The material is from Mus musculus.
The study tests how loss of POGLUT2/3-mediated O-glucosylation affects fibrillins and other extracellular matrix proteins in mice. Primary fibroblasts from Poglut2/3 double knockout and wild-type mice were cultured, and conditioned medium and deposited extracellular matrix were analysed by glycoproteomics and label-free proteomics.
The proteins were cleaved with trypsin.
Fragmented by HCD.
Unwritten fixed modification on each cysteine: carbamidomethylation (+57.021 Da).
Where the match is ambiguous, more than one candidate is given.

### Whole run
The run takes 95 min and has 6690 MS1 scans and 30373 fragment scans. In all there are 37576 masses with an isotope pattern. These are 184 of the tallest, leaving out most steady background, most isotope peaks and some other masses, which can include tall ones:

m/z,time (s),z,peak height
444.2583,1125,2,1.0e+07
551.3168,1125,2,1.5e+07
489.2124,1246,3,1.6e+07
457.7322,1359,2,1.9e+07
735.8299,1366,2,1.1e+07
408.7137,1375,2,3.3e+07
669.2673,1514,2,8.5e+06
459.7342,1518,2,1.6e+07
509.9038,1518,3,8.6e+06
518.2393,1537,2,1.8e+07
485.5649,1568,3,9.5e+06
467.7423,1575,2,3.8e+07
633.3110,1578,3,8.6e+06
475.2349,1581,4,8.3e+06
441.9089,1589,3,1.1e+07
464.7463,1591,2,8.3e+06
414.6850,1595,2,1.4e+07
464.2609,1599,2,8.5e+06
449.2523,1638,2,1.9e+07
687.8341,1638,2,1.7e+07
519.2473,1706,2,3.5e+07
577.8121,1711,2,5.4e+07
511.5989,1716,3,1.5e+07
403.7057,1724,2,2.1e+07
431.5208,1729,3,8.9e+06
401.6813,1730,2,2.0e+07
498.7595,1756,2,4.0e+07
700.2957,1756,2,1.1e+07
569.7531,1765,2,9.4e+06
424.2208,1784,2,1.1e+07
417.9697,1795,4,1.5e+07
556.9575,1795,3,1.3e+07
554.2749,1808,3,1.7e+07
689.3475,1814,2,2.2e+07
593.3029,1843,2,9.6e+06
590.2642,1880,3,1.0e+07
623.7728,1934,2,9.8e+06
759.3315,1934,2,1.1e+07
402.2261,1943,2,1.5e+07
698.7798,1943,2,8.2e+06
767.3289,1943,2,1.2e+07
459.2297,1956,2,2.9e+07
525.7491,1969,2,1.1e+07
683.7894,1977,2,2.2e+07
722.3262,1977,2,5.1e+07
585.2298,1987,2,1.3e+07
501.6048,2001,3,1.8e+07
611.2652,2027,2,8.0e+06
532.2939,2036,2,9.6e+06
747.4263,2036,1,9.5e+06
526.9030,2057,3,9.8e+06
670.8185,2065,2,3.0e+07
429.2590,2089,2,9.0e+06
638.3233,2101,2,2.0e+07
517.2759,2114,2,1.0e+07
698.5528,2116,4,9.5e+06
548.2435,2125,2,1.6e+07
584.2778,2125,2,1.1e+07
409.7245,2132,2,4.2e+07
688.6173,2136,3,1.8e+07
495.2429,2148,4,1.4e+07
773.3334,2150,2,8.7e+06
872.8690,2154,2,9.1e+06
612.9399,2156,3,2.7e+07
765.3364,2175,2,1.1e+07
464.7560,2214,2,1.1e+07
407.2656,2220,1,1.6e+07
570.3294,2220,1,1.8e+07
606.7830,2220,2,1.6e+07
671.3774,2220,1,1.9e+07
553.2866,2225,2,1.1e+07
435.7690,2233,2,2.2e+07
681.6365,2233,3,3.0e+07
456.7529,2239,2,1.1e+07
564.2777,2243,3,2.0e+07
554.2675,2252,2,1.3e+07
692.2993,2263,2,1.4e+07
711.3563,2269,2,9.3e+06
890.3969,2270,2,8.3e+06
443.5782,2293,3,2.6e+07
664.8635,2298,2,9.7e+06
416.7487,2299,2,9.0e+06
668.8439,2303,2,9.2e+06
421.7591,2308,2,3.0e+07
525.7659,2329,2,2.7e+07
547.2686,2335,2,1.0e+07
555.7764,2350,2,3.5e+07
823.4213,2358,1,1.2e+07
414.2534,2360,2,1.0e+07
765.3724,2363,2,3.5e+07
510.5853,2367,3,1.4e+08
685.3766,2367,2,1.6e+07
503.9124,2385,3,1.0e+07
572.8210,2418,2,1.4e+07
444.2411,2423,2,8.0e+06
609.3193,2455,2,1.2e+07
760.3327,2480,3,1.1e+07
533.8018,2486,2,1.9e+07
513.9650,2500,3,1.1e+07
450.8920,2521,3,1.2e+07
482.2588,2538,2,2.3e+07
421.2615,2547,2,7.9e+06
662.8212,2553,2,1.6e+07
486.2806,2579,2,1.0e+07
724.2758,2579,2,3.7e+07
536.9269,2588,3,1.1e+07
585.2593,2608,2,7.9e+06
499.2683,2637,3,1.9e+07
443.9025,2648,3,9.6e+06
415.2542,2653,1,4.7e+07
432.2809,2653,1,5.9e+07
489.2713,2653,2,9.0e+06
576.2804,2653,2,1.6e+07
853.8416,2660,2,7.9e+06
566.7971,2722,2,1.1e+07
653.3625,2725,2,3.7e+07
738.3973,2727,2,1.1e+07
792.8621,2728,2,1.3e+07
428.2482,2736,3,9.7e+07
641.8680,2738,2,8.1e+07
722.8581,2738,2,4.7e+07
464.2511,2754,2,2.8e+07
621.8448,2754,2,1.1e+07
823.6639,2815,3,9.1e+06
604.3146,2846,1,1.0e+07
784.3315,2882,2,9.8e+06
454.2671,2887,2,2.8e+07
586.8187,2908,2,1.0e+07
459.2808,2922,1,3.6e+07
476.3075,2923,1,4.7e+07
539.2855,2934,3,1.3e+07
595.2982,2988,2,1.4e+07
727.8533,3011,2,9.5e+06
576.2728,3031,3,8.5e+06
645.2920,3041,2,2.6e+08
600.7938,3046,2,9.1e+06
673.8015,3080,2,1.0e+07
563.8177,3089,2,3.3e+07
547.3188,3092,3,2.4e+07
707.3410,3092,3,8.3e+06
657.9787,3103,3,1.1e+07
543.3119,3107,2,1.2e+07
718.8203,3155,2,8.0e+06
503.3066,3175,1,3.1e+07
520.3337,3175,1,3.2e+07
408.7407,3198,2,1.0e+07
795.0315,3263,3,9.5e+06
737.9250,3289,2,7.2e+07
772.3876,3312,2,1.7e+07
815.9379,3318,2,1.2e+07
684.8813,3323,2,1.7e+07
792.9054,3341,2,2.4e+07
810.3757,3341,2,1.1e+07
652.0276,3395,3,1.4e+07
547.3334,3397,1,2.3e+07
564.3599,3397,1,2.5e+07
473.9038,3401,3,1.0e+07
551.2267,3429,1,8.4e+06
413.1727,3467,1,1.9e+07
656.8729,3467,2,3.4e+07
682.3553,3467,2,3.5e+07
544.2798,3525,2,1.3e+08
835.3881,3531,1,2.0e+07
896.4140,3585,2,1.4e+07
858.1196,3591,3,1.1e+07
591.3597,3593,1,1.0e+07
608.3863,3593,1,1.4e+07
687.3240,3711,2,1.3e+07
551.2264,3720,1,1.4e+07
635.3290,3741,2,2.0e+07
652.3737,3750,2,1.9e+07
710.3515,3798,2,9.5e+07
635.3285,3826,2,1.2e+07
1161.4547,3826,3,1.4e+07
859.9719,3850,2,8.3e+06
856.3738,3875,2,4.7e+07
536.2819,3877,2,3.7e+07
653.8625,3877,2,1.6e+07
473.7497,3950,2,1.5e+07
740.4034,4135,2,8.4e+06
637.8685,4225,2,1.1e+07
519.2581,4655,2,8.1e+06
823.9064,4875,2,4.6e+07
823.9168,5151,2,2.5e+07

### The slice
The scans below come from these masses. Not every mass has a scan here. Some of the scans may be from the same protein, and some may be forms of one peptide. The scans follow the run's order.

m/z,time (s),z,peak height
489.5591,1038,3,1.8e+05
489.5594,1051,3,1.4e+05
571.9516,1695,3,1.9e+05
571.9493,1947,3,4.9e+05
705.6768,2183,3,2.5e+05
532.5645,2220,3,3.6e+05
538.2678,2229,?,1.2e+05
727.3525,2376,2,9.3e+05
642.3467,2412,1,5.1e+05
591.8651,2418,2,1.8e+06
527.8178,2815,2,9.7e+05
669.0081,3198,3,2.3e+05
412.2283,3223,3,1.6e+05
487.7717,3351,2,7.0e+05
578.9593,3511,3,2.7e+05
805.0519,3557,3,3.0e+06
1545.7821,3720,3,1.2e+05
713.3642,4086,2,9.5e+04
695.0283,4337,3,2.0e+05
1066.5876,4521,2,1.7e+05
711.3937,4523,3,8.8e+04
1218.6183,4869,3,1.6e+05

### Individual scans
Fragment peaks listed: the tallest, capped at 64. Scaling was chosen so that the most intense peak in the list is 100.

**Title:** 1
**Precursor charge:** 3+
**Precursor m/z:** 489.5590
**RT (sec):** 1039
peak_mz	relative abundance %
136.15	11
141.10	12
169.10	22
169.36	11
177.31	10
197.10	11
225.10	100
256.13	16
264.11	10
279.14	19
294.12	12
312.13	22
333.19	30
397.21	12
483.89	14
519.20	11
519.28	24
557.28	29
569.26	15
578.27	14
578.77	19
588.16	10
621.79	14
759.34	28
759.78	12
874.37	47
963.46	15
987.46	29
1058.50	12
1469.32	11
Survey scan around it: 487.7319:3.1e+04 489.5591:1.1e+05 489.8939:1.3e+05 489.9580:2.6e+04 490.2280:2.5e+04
Peak identities: 333.19 (y3+); 557.28 (y5+); 279.14 (y5++); 759.34 (y7+); 874.37 (y8+); 987.46 (y9+); 1058.50 (y10+); 578.27 (y11++); 621.79 (y12++); 225.10 (b2+); 312.13 (b3+); 569.26 (y11-H2O++); 294.12 (b3-H2O+); 197.10 (a2+); 483.89 (precursor-NH3+++); 141.10 (int PA-CO); 169.10 (int PA); 256.13 (int SPA); 397.21 (int PALD); 578.77 (y11++ 13C)
Best hit: SHSPALDSDSHTGR (confidence 99%)

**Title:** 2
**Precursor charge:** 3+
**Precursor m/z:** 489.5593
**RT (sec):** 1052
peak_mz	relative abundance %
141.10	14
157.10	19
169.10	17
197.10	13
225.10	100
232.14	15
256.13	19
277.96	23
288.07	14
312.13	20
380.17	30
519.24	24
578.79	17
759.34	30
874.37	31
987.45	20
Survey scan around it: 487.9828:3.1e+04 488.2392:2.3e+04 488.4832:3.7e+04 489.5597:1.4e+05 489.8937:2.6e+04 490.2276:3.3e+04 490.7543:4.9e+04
Same precursor as scan 1 and at about the same time. Recurring here: scan 1's b2+, b3+, y7+, y8+ and y9+.
Peak identities: 232.14 (y2+); 759.34 (y7+); 380.17 (y7++); 874.37 (y8+); 987.45 (y9+); 225.10 (b2+); 312.13 (b3+); 197.10 (a2+); 141.10 (int PA-CO); 169.10 (int PA); 256.13 (int SPA)
Best hit: SHSPALDSDSHTGR (confidence 90%)

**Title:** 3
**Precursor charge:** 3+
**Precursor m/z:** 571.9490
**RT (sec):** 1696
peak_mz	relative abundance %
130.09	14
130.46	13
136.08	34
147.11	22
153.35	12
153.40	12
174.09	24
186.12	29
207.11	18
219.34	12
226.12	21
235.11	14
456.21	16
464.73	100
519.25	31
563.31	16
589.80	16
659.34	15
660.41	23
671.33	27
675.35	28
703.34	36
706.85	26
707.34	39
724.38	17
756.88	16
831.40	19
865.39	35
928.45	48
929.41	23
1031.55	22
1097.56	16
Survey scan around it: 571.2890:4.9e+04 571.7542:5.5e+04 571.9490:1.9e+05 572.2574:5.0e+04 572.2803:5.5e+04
Peak identities: none made
Best hit: no confident match

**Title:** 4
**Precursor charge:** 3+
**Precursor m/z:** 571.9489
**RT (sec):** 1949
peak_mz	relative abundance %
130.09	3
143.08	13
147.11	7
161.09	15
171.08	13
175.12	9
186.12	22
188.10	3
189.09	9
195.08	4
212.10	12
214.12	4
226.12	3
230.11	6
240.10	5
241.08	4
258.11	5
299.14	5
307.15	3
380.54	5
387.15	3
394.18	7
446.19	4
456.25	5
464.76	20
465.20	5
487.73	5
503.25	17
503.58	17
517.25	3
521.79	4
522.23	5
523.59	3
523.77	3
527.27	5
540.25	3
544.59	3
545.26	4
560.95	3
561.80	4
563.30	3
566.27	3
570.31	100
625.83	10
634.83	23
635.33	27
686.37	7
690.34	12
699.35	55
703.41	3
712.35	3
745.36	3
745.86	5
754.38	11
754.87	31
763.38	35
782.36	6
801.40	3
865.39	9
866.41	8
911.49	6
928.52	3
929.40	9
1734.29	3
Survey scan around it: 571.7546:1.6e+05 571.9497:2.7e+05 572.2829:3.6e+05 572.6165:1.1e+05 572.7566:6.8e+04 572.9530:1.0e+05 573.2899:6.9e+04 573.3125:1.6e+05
Peak identities: 175.12 (y1+); 703.41 (y5+); 928.52 (y7+); 464.76 (y7++); 521.79 (y8++); 570.31 (y9++); 634.83 (y10++); 699.35 (y11++); 763.38 (y12++); 189.09 (b2+); 446.19 (b4+); 686.37 (y5-NH3+); 911.49 (y7-NH3+); 456.25 (y7-NH3++); 561.80 (y9-NH3++); 625.83 (y10-H2O++); 690.34 (y11-H2O++); 754.38 (y12-H2O++); 754.87 (y12-NH3++); 171.08 (b2-H2O+); 299.14 (b3-H2O+); 161.09 (a2+); 566.27 (precursor-NH3+++); 212.10 (int PN); 226.12 (int PQ); 230.11 (int TQ); 240.10 (int QE-H2O); 258.11 (int QE); 387.15 (int QEE); 635.33 (y10++ 13C)
Best hit: STQEEPNPQPFQRR (confidence 99%)

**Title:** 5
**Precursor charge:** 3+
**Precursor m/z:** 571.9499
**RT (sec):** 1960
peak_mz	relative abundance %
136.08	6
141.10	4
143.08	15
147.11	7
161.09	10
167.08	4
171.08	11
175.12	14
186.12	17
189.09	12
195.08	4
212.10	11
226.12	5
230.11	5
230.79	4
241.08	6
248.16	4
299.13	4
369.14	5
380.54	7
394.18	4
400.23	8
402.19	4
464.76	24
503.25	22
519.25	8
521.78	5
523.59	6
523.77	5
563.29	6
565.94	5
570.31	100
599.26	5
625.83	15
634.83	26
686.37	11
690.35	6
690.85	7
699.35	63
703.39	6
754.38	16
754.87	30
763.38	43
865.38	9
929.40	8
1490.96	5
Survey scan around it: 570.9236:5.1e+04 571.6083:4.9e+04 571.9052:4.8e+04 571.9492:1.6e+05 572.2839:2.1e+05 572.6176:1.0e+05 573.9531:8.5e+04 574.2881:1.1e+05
Same precursor as scan 4 and at about the same time. Recurring here: that scan's y1+, y5+, y7++, y8++, y9++, y10++, y11++ and y12++.
Peak identities: 175.12 (y1+); 703.39 (y5+); 464.76 (y7++); 521.78 (y8++); 570.31 (y9++); 634.83 (y10++); 699.35 (y11++); 763.38 (y12++); 189.09 (b2+); 686.37 (y5-NH3+); 625.83 (y10-H2O++); 754.38 (y12-H2O++); 754.87 (y12-NH3++); 171.08 (b2-H2O+); 299.13 (b3-H2O+); 161.09 (a2+); 565.94 (precursor-H2O+++); 212.10 (int PN); 226.12 (int PQ); 230.11 (int TQ)
Best hit: STQEEPNPQPFQRR (confidence 99%)

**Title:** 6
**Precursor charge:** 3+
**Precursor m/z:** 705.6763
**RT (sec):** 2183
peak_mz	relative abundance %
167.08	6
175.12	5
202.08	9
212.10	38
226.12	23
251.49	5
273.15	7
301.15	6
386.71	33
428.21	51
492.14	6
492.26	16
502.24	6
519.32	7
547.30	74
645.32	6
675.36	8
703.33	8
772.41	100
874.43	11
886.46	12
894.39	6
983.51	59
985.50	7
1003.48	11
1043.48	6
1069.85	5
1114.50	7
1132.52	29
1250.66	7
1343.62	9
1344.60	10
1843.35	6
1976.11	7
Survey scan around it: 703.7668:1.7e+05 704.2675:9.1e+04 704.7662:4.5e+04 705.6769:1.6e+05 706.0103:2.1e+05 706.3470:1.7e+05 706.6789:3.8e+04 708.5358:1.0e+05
Peak identities: 175.12 (y1+); 547.30 (y4+); 675.36 (y5+); 772.41 (y6+); 386.71 (y6++); 886.46 (y7+); 983.51 (y8+); 492.26 (y8++); 202.08 (b3+); 301.15 (b4+); 645.32 (b7+); 874.43 (b9+); 1003.48 (b10+); 502.24 (b10++); 1132.52 (b11+); 1343.62 (b13+); 1114.50 (b11-H2O+); 273.15 (a4+); 212.10 (int PN); 226.12 (int PQ)
Best hit: SGGVEKSTQEEPNPQPFQR (confidence 99%)

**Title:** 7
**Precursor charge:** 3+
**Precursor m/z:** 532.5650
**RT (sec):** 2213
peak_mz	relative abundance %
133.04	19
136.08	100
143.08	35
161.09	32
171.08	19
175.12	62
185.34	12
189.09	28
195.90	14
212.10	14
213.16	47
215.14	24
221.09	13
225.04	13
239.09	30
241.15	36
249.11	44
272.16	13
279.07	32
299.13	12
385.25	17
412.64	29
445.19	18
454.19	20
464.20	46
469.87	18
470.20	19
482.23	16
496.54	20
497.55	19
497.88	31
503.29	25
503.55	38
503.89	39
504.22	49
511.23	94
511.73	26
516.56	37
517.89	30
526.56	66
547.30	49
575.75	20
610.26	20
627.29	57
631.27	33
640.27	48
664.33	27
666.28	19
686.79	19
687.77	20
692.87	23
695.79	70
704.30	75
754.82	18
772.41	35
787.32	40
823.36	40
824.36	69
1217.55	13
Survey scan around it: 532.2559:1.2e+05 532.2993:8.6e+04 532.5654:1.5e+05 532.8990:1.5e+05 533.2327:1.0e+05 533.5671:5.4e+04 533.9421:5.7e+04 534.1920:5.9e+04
Against scan 4, the neutral mass is about 118.15 Da lighter. Shared peaks include that scan's b2+ and y1+. Moved by the same mass, divided by the ion's charge: that scan's y10++ to 575.75 (y9++ here), y11++ to 640.27 (y10++ here), y12++ to 704.30 (y11++ here).
Peak identities: 175.12 (y1+); 547.30 (y4+); 772.41 (y6+); 575.75 (y9++); 640.27 (y10++); 704.30 (y11++); 754.82 (y12++); 503.55 (y12+++); 189.09 (b2+); 631.27 (y10-H2O++); 695.79 (y11-NH3++); 171.08 (b2-H2O+); 299.13 (b3-H2O+); 161.09 (a2+); 526.56 (precursor-H2O+++); 503.89 (y12+++ 13C); 504.22 (y12+++ 13C2)
Best hit: STQEEPNPQPFQR with a calcium ion in place of two protons (+37.947 Da) (unlocalised) (confidence 90%)

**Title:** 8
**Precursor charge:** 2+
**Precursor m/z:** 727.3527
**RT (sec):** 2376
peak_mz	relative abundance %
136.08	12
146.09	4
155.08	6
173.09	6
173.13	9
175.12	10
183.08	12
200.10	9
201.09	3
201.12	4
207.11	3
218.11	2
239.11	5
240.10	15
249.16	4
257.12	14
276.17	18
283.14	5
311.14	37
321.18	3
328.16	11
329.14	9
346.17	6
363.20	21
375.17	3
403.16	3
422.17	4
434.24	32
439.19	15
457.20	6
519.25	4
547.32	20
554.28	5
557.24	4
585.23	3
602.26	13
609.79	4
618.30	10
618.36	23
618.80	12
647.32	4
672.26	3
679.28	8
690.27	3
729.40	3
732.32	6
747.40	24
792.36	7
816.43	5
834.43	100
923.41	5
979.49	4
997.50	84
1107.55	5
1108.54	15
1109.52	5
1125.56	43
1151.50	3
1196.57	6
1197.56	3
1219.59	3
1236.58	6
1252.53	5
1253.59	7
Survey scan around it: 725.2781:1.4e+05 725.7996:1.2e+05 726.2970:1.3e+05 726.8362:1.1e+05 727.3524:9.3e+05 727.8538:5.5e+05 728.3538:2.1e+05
Peak identities: 175.12 (y1+); 276.17 (y2+); 363.20 (y3+); 434.24 (y4+); 547.32 (y5+); 618.36 (y6+); 747.40 (y7+); 834.43 (y8+); 997.50 (y9+); 1125.56 (y10+); 201.09 (b2+); 329.14 (b3+); 457.20 (b4+); 346.17 (y3-NH3+); 979.49 (y9-H2O+); 1107.55 (y10-H2O+); 554.28 (y10-H2O++); 1236.58 (y11-NH3+); 618.30 (y11-H2O++); 618.80 (y11-NH3++); 183.08 (b2-H2O+); 311.14 (b3-H2O+); 439.19 (b4-H2O+); 602.26 (b5-H2O+); 690.27 (b6-NH3+); 173.09 (a2+); 200.10 (int AQ); 257.12 (int QQ); 328.16 (int AQQ); 136.08 (Imm-Y)
Best hit: EAQQYSEALASTR (confidence 99%)

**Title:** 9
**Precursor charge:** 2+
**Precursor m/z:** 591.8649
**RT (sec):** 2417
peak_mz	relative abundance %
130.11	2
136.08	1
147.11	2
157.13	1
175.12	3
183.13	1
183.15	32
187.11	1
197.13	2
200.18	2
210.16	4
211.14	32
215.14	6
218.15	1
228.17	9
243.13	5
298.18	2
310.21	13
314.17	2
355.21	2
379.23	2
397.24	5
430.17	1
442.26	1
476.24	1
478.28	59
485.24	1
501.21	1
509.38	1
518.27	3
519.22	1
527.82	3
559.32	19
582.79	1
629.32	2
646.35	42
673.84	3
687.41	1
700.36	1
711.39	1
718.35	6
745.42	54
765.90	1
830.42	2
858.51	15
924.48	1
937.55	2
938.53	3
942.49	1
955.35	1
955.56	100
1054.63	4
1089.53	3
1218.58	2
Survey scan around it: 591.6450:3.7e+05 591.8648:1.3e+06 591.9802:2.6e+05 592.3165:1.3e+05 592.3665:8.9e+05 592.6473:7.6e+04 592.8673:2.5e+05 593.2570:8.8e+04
Peak identities: 175.12 (y1+); 559.32 (y5+); 646.35 (y6+); 745.42 (y7+); 858.51 (y8+); 955.56 (y9+); 478.28 (y9++); 1054.63 (y10+); 527.82 (y10++); 228.17 (b2+); 629.32 (y6-NH3+); 937.55 (y9-H2O+); 938.53 (y9-NH3+); 210.16 (b2-H2O+); 211.14 (b2-NH3+); 200.18 (a2+); 187.11 (int VS); 197.13 (int VP); 298.18 (int SPI); 310.21 (int VPL); 397.24 (int PLVS)
Best hit: KVPLVSPISSR (confidence 99%)
Likely co-fragmented peptide: LEALKEGGGSLAEYHAK, charge 3, m/z 591.65; its peaks: 147.11 (y1+); 218.15 (y2+); 243.13 (b2+); 314.17 (b3+); 355.21 (y3+); 518.27 (y4+); 718.35 (y6+); 942.49 (b10+); 1089.53 (y11+); 1218.58 (y12+)

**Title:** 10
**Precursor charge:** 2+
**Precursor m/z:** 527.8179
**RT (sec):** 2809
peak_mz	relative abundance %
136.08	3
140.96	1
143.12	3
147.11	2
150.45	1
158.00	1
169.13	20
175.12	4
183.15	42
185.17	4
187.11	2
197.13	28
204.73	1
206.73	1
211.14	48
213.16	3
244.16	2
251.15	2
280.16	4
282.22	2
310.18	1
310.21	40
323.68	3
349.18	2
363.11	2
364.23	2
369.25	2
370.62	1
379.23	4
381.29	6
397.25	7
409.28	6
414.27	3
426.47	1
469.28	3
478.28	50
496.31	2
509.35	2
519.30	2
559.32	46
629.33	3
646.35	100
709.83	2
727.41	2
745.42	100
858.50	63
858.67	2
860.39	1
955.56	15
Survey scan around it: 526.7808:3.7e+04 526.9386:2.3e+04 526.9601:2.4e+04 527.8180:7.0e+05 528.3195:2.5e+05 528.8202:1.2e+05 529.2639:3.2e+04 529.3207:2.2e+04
Against scan 9, the neutral mass is about 128.09 Da lighter. Recurring here: scan 9's y1+, y5+, y6+, y7+, y8+, y9+ and y9++.
Peak identities: 175.12 (y1+); 349.18 (y3+); 559.32 (y5+); 280.16 (y5++); 646.35 (y6+); 323.68 (y6++); 745.42 (y7+); 858.50 (y8+); 955.56 (y9+); 478.28 (y9++); 197.13 (b2+); 310.21 (b3+); 409.28 (b4+); 496.31 (b5+); 629.33 (y6-NH3+); 727.41 (y7-H2O+); 469.28 (y9-H2O++); 169.13 (a2+); 282.22 (a3+); 381.29 (a4+); 183.15 (int PL-CO); 185.17 (int LV-CO); 187.11 (int VS); 211.14 (int PL); 213.16 (int LV); 397.25 (int PLVS)
Best hit: VPLVSPISSR (confidence 99%)

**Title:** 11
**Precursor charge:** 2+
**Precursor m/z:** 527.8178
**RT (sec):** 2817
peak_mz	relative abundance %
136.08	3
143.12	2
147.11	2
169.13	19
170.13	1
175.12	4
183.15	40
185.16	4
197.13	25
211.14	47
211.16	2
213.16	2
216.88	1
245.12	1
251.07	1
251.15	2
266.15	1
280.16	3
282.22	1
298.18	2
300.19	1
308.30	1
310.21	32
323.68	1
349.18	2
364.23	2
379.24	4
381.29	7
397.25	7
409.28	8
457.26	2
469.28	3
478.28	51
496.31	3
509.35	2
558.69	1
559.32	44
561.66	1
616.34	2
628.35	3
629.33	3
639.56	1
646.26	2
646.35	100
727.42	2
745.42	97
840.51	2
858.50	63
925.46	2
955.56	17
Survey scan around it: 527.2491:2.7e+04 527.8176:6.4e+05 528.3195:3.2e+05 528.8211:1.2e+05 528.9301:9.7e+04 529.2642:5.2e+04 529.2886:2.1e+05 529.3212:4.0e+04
The same precursor as scan 10 and at about the same time. The peaks in common include that scan's y5+, y5++, y6+, y6++, y7+, y8+, y9+ and y9++.
Peak identities: 175.12 (y1+); 349.18 (y3+); 559.32 (y5+); 280.16 (y5++); 646.35 (y6+); 323.68 (y6++); 745.42 (y7+); 858.50 (y8+); 955.56 (y9+); 478.28 (y9++); 197.13 (b2+); 310.21 (b3+); 409.28 (b4+); 496.31 (b5+); 245.12 (y2-NH3+); 628.35 (y6-H2O+); 629.33 (y6-NH3+); 727.42 (y7-H2O+); 469.28 (y9-H2O++); 169.13 (a2+); 282.22 (a3+); 381.29 (a4+); 183.15 (int PL-CO); 185.16 (int LV-CO); 211.14 (int PL); 213.16 (int LV); 298.18 (int SPI); 300.19 (int LVS); 397.25 (int PLVS); 170.13 (a2+ 13C)
Best hit: VPLVSPISSR (confidence 99%)

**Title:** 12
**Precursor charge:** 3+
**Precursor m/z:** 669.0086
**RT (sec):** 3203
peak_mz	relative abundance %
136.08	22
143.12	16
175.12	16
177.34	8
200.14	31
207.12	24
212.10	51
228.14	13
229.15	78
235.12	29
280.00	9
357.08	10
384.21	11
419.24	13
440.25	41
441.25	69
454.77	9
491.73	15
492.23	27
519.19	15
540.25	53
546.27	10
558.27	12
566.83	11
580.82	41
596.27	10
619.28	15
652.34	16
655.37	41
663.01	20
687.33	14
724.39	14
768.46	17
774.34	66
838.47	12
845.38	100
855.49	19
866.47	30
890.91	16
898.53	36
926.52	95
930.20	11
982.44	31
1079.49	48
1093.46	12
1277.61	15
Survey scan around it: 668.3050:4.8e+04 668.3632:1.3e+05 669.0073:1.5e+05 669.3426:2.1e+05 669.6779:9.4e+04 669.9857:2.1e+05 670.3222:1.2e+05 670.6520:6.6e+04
Peak identities: 175.12 (y1+); 558.27 (y4+); 774.34 (y6+); 845.38 (y7+); 982.44 (y8+); 491.73 (y8++); 1079.49 (y9+); 540.25 (y9++); 619.28 (y11++); 655.37 (b5+); 768.46 (b6+); 855.49 (b7+); 926.52 (b8+); 580.82 (b10++); 838.47 (b7-NH3+); 419.24 (b7-H2O++); 454.77 (b8-H2O++); 898.53 (a8+); 663.01 (precursor-H2O+++); 207.12 (int PH-CO); 235.12 (int PH); 136.08 (Imm-Y)
Best hit: NRVWVISAPHASEGYYR (confidence 99%)

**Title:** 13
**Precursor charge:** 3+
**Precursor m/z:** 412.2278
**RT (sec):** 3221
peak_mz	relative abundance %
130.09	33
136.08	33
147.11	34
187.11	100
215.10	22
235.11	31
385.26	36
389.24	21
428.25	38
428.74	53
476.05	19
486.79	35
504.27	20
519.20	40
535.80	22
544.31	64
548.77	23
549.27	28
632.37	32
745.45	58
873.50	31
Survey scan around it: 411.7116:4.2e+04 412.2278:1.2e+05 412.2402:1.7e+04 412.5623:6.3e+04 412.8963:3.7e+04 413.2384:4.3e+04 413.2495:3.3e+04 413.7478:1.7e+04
Peak identities: 147.11 (y1+); 389.24 (y3+); 504.27 (y4+); 745.45 (y6+); 873.50 (y7+); 486.79 (y8++); 544.31 (y9++); 130.09 (y1-NH3+); 428.25 (y7-H2O++); 428.74 (y7-NH3++); 535.80 (y9-NH3++); 235.11 (a2+); 187.11 (int DV-CO); 215.10 (int DV)
Best hit: FDVQLKDLEK (confidence 99%)

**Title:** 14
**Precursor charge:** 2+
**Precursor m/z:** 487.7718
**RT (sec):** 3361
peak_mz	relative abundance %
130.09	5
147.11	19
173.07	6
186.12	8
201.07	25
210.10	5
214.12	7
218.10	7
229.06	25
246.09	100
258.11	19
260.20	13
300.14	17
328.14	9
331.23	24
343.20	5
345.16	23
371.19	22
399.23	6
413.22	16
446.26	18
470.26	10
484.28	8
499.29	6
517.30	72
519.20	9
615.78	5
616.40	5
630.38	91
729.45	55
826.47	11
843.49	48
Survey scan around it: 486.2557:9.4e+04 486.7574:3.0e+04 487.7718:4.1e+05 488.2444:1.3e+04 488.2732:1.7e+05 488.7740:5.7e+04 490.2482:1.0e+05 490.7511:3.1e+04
Peak identities: 147.11 (y1+); 260.20 (y2+); 331.23 (y3+); 446.26 (y4+); 517.30 (y5+); 630.38 (y6+); 729.45 (y7+); 843.49 (y8+); 246.09 (b2+); 345.16 (b3+); 130.09 (y1-NH3+); 499.29 (y5-H2O+); 826.47 (y8-NH3+); 229.06 (b2-NH3+); 328.14 (b3-NH3+); 218.10 (a2+); 186.12 (int NV-CO); 214.12 (int NV); 258.11 (int ADA); 371.19 (int LADA); 399.23 (int VLAD)
Best hit: MNVLADALK (confidence 99%)

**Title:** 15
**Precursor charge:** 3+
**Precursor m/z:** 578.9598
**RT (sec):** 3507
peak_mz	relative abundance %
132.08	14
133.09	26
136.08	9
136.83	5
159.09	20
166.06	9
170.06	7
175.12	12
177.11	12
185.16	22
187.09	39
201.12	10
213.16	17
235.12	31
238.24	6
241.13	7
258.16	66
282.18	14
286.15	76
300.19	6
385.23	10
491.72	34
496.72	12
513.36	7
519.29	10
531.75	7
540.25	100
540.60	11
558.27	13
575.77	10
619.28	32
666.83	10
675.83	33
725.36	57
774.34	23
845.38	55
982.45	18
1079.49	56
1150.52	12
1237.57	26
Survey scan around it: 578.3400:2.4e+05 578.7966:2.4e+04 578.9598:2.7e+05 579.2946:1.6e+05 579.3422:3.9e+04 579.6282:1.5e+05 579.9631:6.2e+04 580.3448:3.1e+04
Relative to scan 12, this peptide measures about 270.15 Da lighter. The peaks in common include scan 12's y4+, y6+, y7+, y8+, y8++, y9+, y9++ and y11++. Shifted by that mass: scan 12's b5+ to 385.23 (b3+ here).
Peak identities: 175.12 (y1+); 558.27 (y4+); 774.34 (y6+); 845.38 (y7+); 982.45 (y8+); 491.72 (y8++); 1079.49 (y9+); 540.25 (y9++); 1150.52 (y10+); 575.77 (y10++); 1237.57 (y11+); 619.28 (y11++); 675.83 (y12++); 725.36 (y13++); 286.15 (b2+); 385.23 (b3+); 666.83 (y12-H2O++); 258.16 (a2+); 185.16 (int VI-CO); 201.12 (int IS); 213.16 (int VI); 235.12 (int PH); 282.18 (int VIS-H2O); 300.19 (int VIS); 136.08 (Imm-Y); 159.09 (Imm-W)
Best hit: VWVISAPHASEGYYR (confidence 98%)

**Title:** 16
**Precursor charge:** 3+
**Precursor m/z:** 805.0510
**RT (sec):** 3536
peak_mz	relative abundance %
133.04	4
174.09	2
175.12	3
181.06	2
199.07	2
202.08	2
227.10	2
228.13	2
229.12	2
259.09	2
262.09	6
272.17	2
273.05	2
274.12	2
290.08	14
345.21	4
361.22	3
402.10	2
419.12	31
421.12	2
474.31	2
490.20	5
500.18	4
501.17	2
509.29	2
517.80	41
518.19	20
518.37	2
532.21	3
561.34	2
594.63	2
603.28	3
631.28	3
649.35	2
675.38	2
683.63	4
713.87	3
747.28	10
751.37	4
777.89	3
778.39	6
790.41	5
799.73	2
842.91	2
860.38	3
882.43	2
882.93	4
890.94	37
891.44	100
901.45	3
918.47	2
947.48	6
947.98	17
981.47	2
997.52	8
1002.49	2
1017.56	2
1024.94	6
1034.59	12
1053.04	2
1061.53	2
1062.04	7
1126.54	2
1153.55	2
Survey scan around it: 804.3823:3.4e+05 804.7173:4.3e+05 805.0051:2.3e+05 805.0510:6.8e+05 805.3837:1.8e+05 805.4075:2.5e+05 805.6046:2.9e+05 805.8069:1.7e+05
Peak identities: none made
Best hit: not identified

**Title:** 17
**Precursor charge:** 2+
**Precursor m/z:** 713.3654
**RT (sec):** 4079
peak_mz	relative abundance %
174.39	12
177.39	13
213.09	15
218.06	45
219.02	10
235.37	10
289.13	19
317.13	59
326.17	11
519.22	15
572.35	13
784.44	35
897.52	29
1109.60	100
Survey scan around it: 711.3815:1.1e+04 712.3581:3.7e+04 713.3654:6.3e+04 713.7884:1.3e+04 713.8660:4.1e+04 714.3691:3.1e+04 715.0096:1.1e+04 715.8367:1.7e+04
Peak identities: 572.35 (y5+); 784.44 (y7+); 897.52 (y8+); 1109.60 (y10+); 218.06 (b2+); 317.13 (b3+); 289.13 (a3+); 213.09 (int PD); 326.17 (int PDL)
Best hit: CGVPDLPDVLNAR (confidence 90%)

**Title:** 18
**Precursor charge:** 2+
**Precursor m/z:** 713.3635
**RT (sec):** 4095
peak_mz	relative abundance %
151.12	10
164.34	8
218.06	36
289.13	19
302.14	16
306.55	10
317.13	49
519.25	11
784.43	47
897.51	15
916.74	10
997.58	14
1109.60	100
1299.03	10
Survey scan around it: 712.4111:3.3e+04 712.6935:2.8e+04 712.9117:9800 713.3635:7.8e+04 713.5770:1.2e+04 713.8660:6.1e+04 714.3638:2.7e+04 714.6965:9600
The same precursor as scan 17 and at about the same time. Recurring here: that scan's b2+, b3+, y7+, y8+ and y10+.
Peak identities: 784.43 (y7+); 897.51 (y8+); 1109.60 (y10+); 218.06 (b2+); 317.13 (b3+); 289.13 (a3+)
Best hit: CGVPDLPDVLNAR (confidence 90%)

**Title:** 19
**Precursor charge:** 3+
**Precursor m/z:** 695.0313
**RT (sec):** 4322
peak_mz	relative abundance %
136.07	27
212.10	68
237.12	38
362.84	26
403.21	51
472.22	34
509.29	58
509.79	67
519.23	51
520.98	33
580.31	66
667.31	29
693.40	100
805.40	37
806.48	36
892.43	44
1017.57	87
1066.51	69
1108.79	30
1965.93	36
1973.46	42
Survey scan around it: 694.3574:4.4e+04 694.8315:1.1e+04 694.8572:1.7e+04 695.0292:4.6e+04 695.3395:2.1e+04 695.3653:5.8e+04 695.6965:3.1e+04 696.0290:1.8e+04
Peak identities: 580.31 (y6+); 693.40 (y7+); 806.48 (y8+); 1017.57 (y10+); 509.29 (y10++); 805.40 (b7+); 403.21 (b7++); 892.43 (b8+); 1066.51 (b10+); 212.10 (int PN); 509.79 (y10++ 13C)
Best hit: M(+15.99)LRFPSGSSSPNILASFAGK (confidence 90%)

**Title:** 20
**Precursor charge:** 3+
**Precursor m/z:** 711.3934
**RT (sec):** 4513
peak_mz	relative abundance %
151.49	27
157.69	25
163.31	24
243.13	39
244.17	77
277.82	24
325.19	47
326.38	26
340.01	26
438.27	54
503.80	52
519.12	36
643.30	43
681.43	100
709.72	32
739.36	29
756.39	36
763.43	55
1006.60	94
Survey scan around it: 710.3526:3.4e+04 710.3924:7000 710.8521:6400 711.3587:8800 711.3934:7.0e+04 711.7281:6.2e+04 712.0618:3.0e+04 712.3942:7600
Peak identities: 244.17 (y2+); 681.43 (y6+); 1006.60 (y9+); 503.80 (y9++); 643.30 (b6+); 756.39 (b7+); 739.36 (b7-NH3+); 243.13 (int LE); 325.19 (int PNL); 438.27 (int PNLI)
Best hit: ITNEGQILEQPLDPNLIPK (confidence 90%)

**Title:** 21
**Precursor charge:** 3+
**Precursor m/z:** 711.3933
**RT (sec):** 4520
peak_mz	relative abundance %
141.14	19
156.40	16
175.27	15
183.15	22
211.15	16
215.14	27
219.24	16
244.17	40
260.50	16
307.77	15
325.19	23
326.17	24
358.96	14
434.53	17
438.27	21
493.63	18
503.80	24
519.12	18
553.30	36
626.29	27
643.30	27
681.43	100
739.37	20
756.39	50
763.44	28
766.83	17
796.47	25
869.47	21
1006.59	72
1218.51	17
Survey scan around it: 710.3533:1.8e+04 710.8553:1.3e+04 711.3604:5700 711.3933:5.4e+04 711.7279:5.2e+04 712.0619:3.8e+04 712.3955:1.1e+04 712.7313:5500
The same precursor as scan 20 and at about the same time. The peaks in common include that scan's b6+, b7+, y2+, y6+, y9+ and y9++.
Peak identities: 244.17 (y2+); 681.43 (y6+); 1006.59 (y9+); 503.80 (y9++); 215.14 (b2+); 643.30 (b6+); 756.39 (b7+); 869.47 (b8+); 739.37 (b7-NH3+); 325.19 (int PNL); 326.17 (int PLD); 438.27 (int PNLI)
Best hit: ITNEGQILEQPLDPNLIPK (confidence 90%)

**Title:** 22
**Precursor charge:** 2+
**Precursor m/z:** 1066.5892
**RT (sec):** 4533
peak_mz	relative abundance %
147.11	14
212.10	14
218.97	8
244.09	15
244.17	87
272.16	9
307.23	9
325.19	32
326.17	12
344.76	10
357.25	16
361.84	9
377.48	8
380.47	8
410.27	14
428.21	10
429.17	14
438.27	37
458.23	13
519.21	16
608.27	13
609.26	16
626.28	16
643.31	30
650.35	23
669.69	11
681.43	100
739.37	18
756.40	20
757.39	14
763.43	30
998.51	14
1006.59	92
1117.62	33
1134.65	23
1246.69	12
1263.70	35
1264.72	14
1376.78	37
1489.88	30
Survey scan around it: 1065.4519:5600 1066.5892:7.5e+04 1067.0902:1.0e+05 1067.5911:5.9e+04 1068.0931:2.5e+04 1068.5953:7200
The same neutral mass as scan 20, at another charge and at about the same time. The peaks in common include that scan's b6+, b7+, y2+, y6+ and y9+.
Peak identities: 147.11 (y1+); 244.17 (y2+); 357.25 (y3+); 681.43 (y6+); 1006.59 (y9+); 1134.65 (y10+); 1263.70 (y11+); 1376.78 (y12+); 1489.88 (y13+); 458.23 (b4+); 643.31 (b6+); 756.40 (b7+); 998.51 (b9+); 1117.62 (y10-NH3+); 1246.69 (y11-NH3+); 626.28 (b6-NH3+); 739.37 (b7-NH3+); 212.10 (int PN); 244.09 (int NE); 325.19 (int PNL); 326.17 (int PLD); 428.21 (int EGQI); 429.17 (int NEGQ); 438.27 (int PNLI); 650.35 (int PLDPNL)
Best hit: ITNEGQILEQPLDPNLIPK (confidence 99%)

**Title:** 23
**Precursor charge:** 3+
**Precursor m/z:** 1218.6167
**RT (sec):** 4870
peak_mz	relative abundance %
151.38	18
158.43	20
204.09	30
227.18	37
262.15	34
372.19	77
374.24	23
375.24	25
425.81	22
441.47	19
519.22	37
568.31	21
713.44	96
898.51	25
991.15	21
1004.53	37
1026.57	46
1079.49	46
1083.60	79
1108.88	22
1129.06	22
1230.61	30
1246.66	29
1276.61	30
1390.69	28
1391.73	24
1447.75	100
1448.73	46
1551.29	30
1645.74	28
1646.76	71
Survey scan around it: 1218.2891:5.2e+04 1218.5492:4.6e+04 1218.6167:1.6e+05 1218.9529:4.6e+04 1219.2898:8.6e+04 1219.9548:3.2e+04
Peak identities: none made
Best hit: no peptide assigned

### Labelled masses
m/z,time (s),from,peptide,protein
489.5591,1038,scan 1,SHSPALDSDSHTGR,Ccdc80
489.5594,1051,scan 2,SHSPALDSDSHTGR,Ccdc80
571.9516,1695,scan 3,not assigned,-
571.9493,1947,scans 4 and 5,STQEEPNPQPFQRR,Ccdc80
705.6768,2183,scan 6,SGGVEKSTQEEPNPQPFQR,Ccdc80
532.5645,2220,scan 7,"STQEEPNPQPFQR, carrying a calcium ion in place of two protons (+37.947 Da) at an undetermined site",Ccdc80
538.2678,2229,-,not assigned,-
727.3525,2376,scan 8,EAQQYSEALASTR,Glipr2
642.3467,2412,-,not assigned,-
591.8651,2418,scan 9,KVPLVSPISSR,Ccdc80
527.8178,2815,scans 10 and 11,VPLVSPISSR,Ccdc80
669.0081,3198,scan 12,NRVWVISAPHASEGYYR,Ccdc80
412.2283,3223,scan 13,FDVQLKDLEK,Rps15a
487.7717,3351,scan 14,MNVLADALK,Rps15a
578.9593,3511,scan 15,VWVISAPHASEGYYR,Ccdc80
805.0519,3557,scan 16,not assigned,-
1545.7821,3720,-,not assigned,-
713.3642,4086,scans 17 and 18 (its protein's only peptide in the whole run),CGVPDLPDVLNAR,Mmp11 (rests on one peptide)
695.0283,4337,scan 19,M(+15.99)LRFPSGSSSPNILASFAGK,Ccdc80
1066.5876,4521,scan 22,ITNEGQILEQPLDPNLIPK,Ccdc80
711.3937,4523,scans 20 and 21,ITNEGQILEQPLDPNLIPK,Ccdc80
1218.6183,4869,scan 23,not assigned,-

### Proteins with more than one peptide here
- Scans 1, 2, 4, 5, 6, 7, 9, 10, 11, 12, 15, 19, 20, 21 and 22: 10 peptides of Coiled-coil domain-containing protein 80 (Ccdc80, Q8R2G6). These scans cover residues 23-47, 58-77, 129-165 and 203-221 of its 949 residues.
- Scans 13 and 14: 2 peptides of Small ribosomal subunit protein uS8 (Rps15a, P62245). These scans cover residues 4-12 and 79-88 of its 130 residues.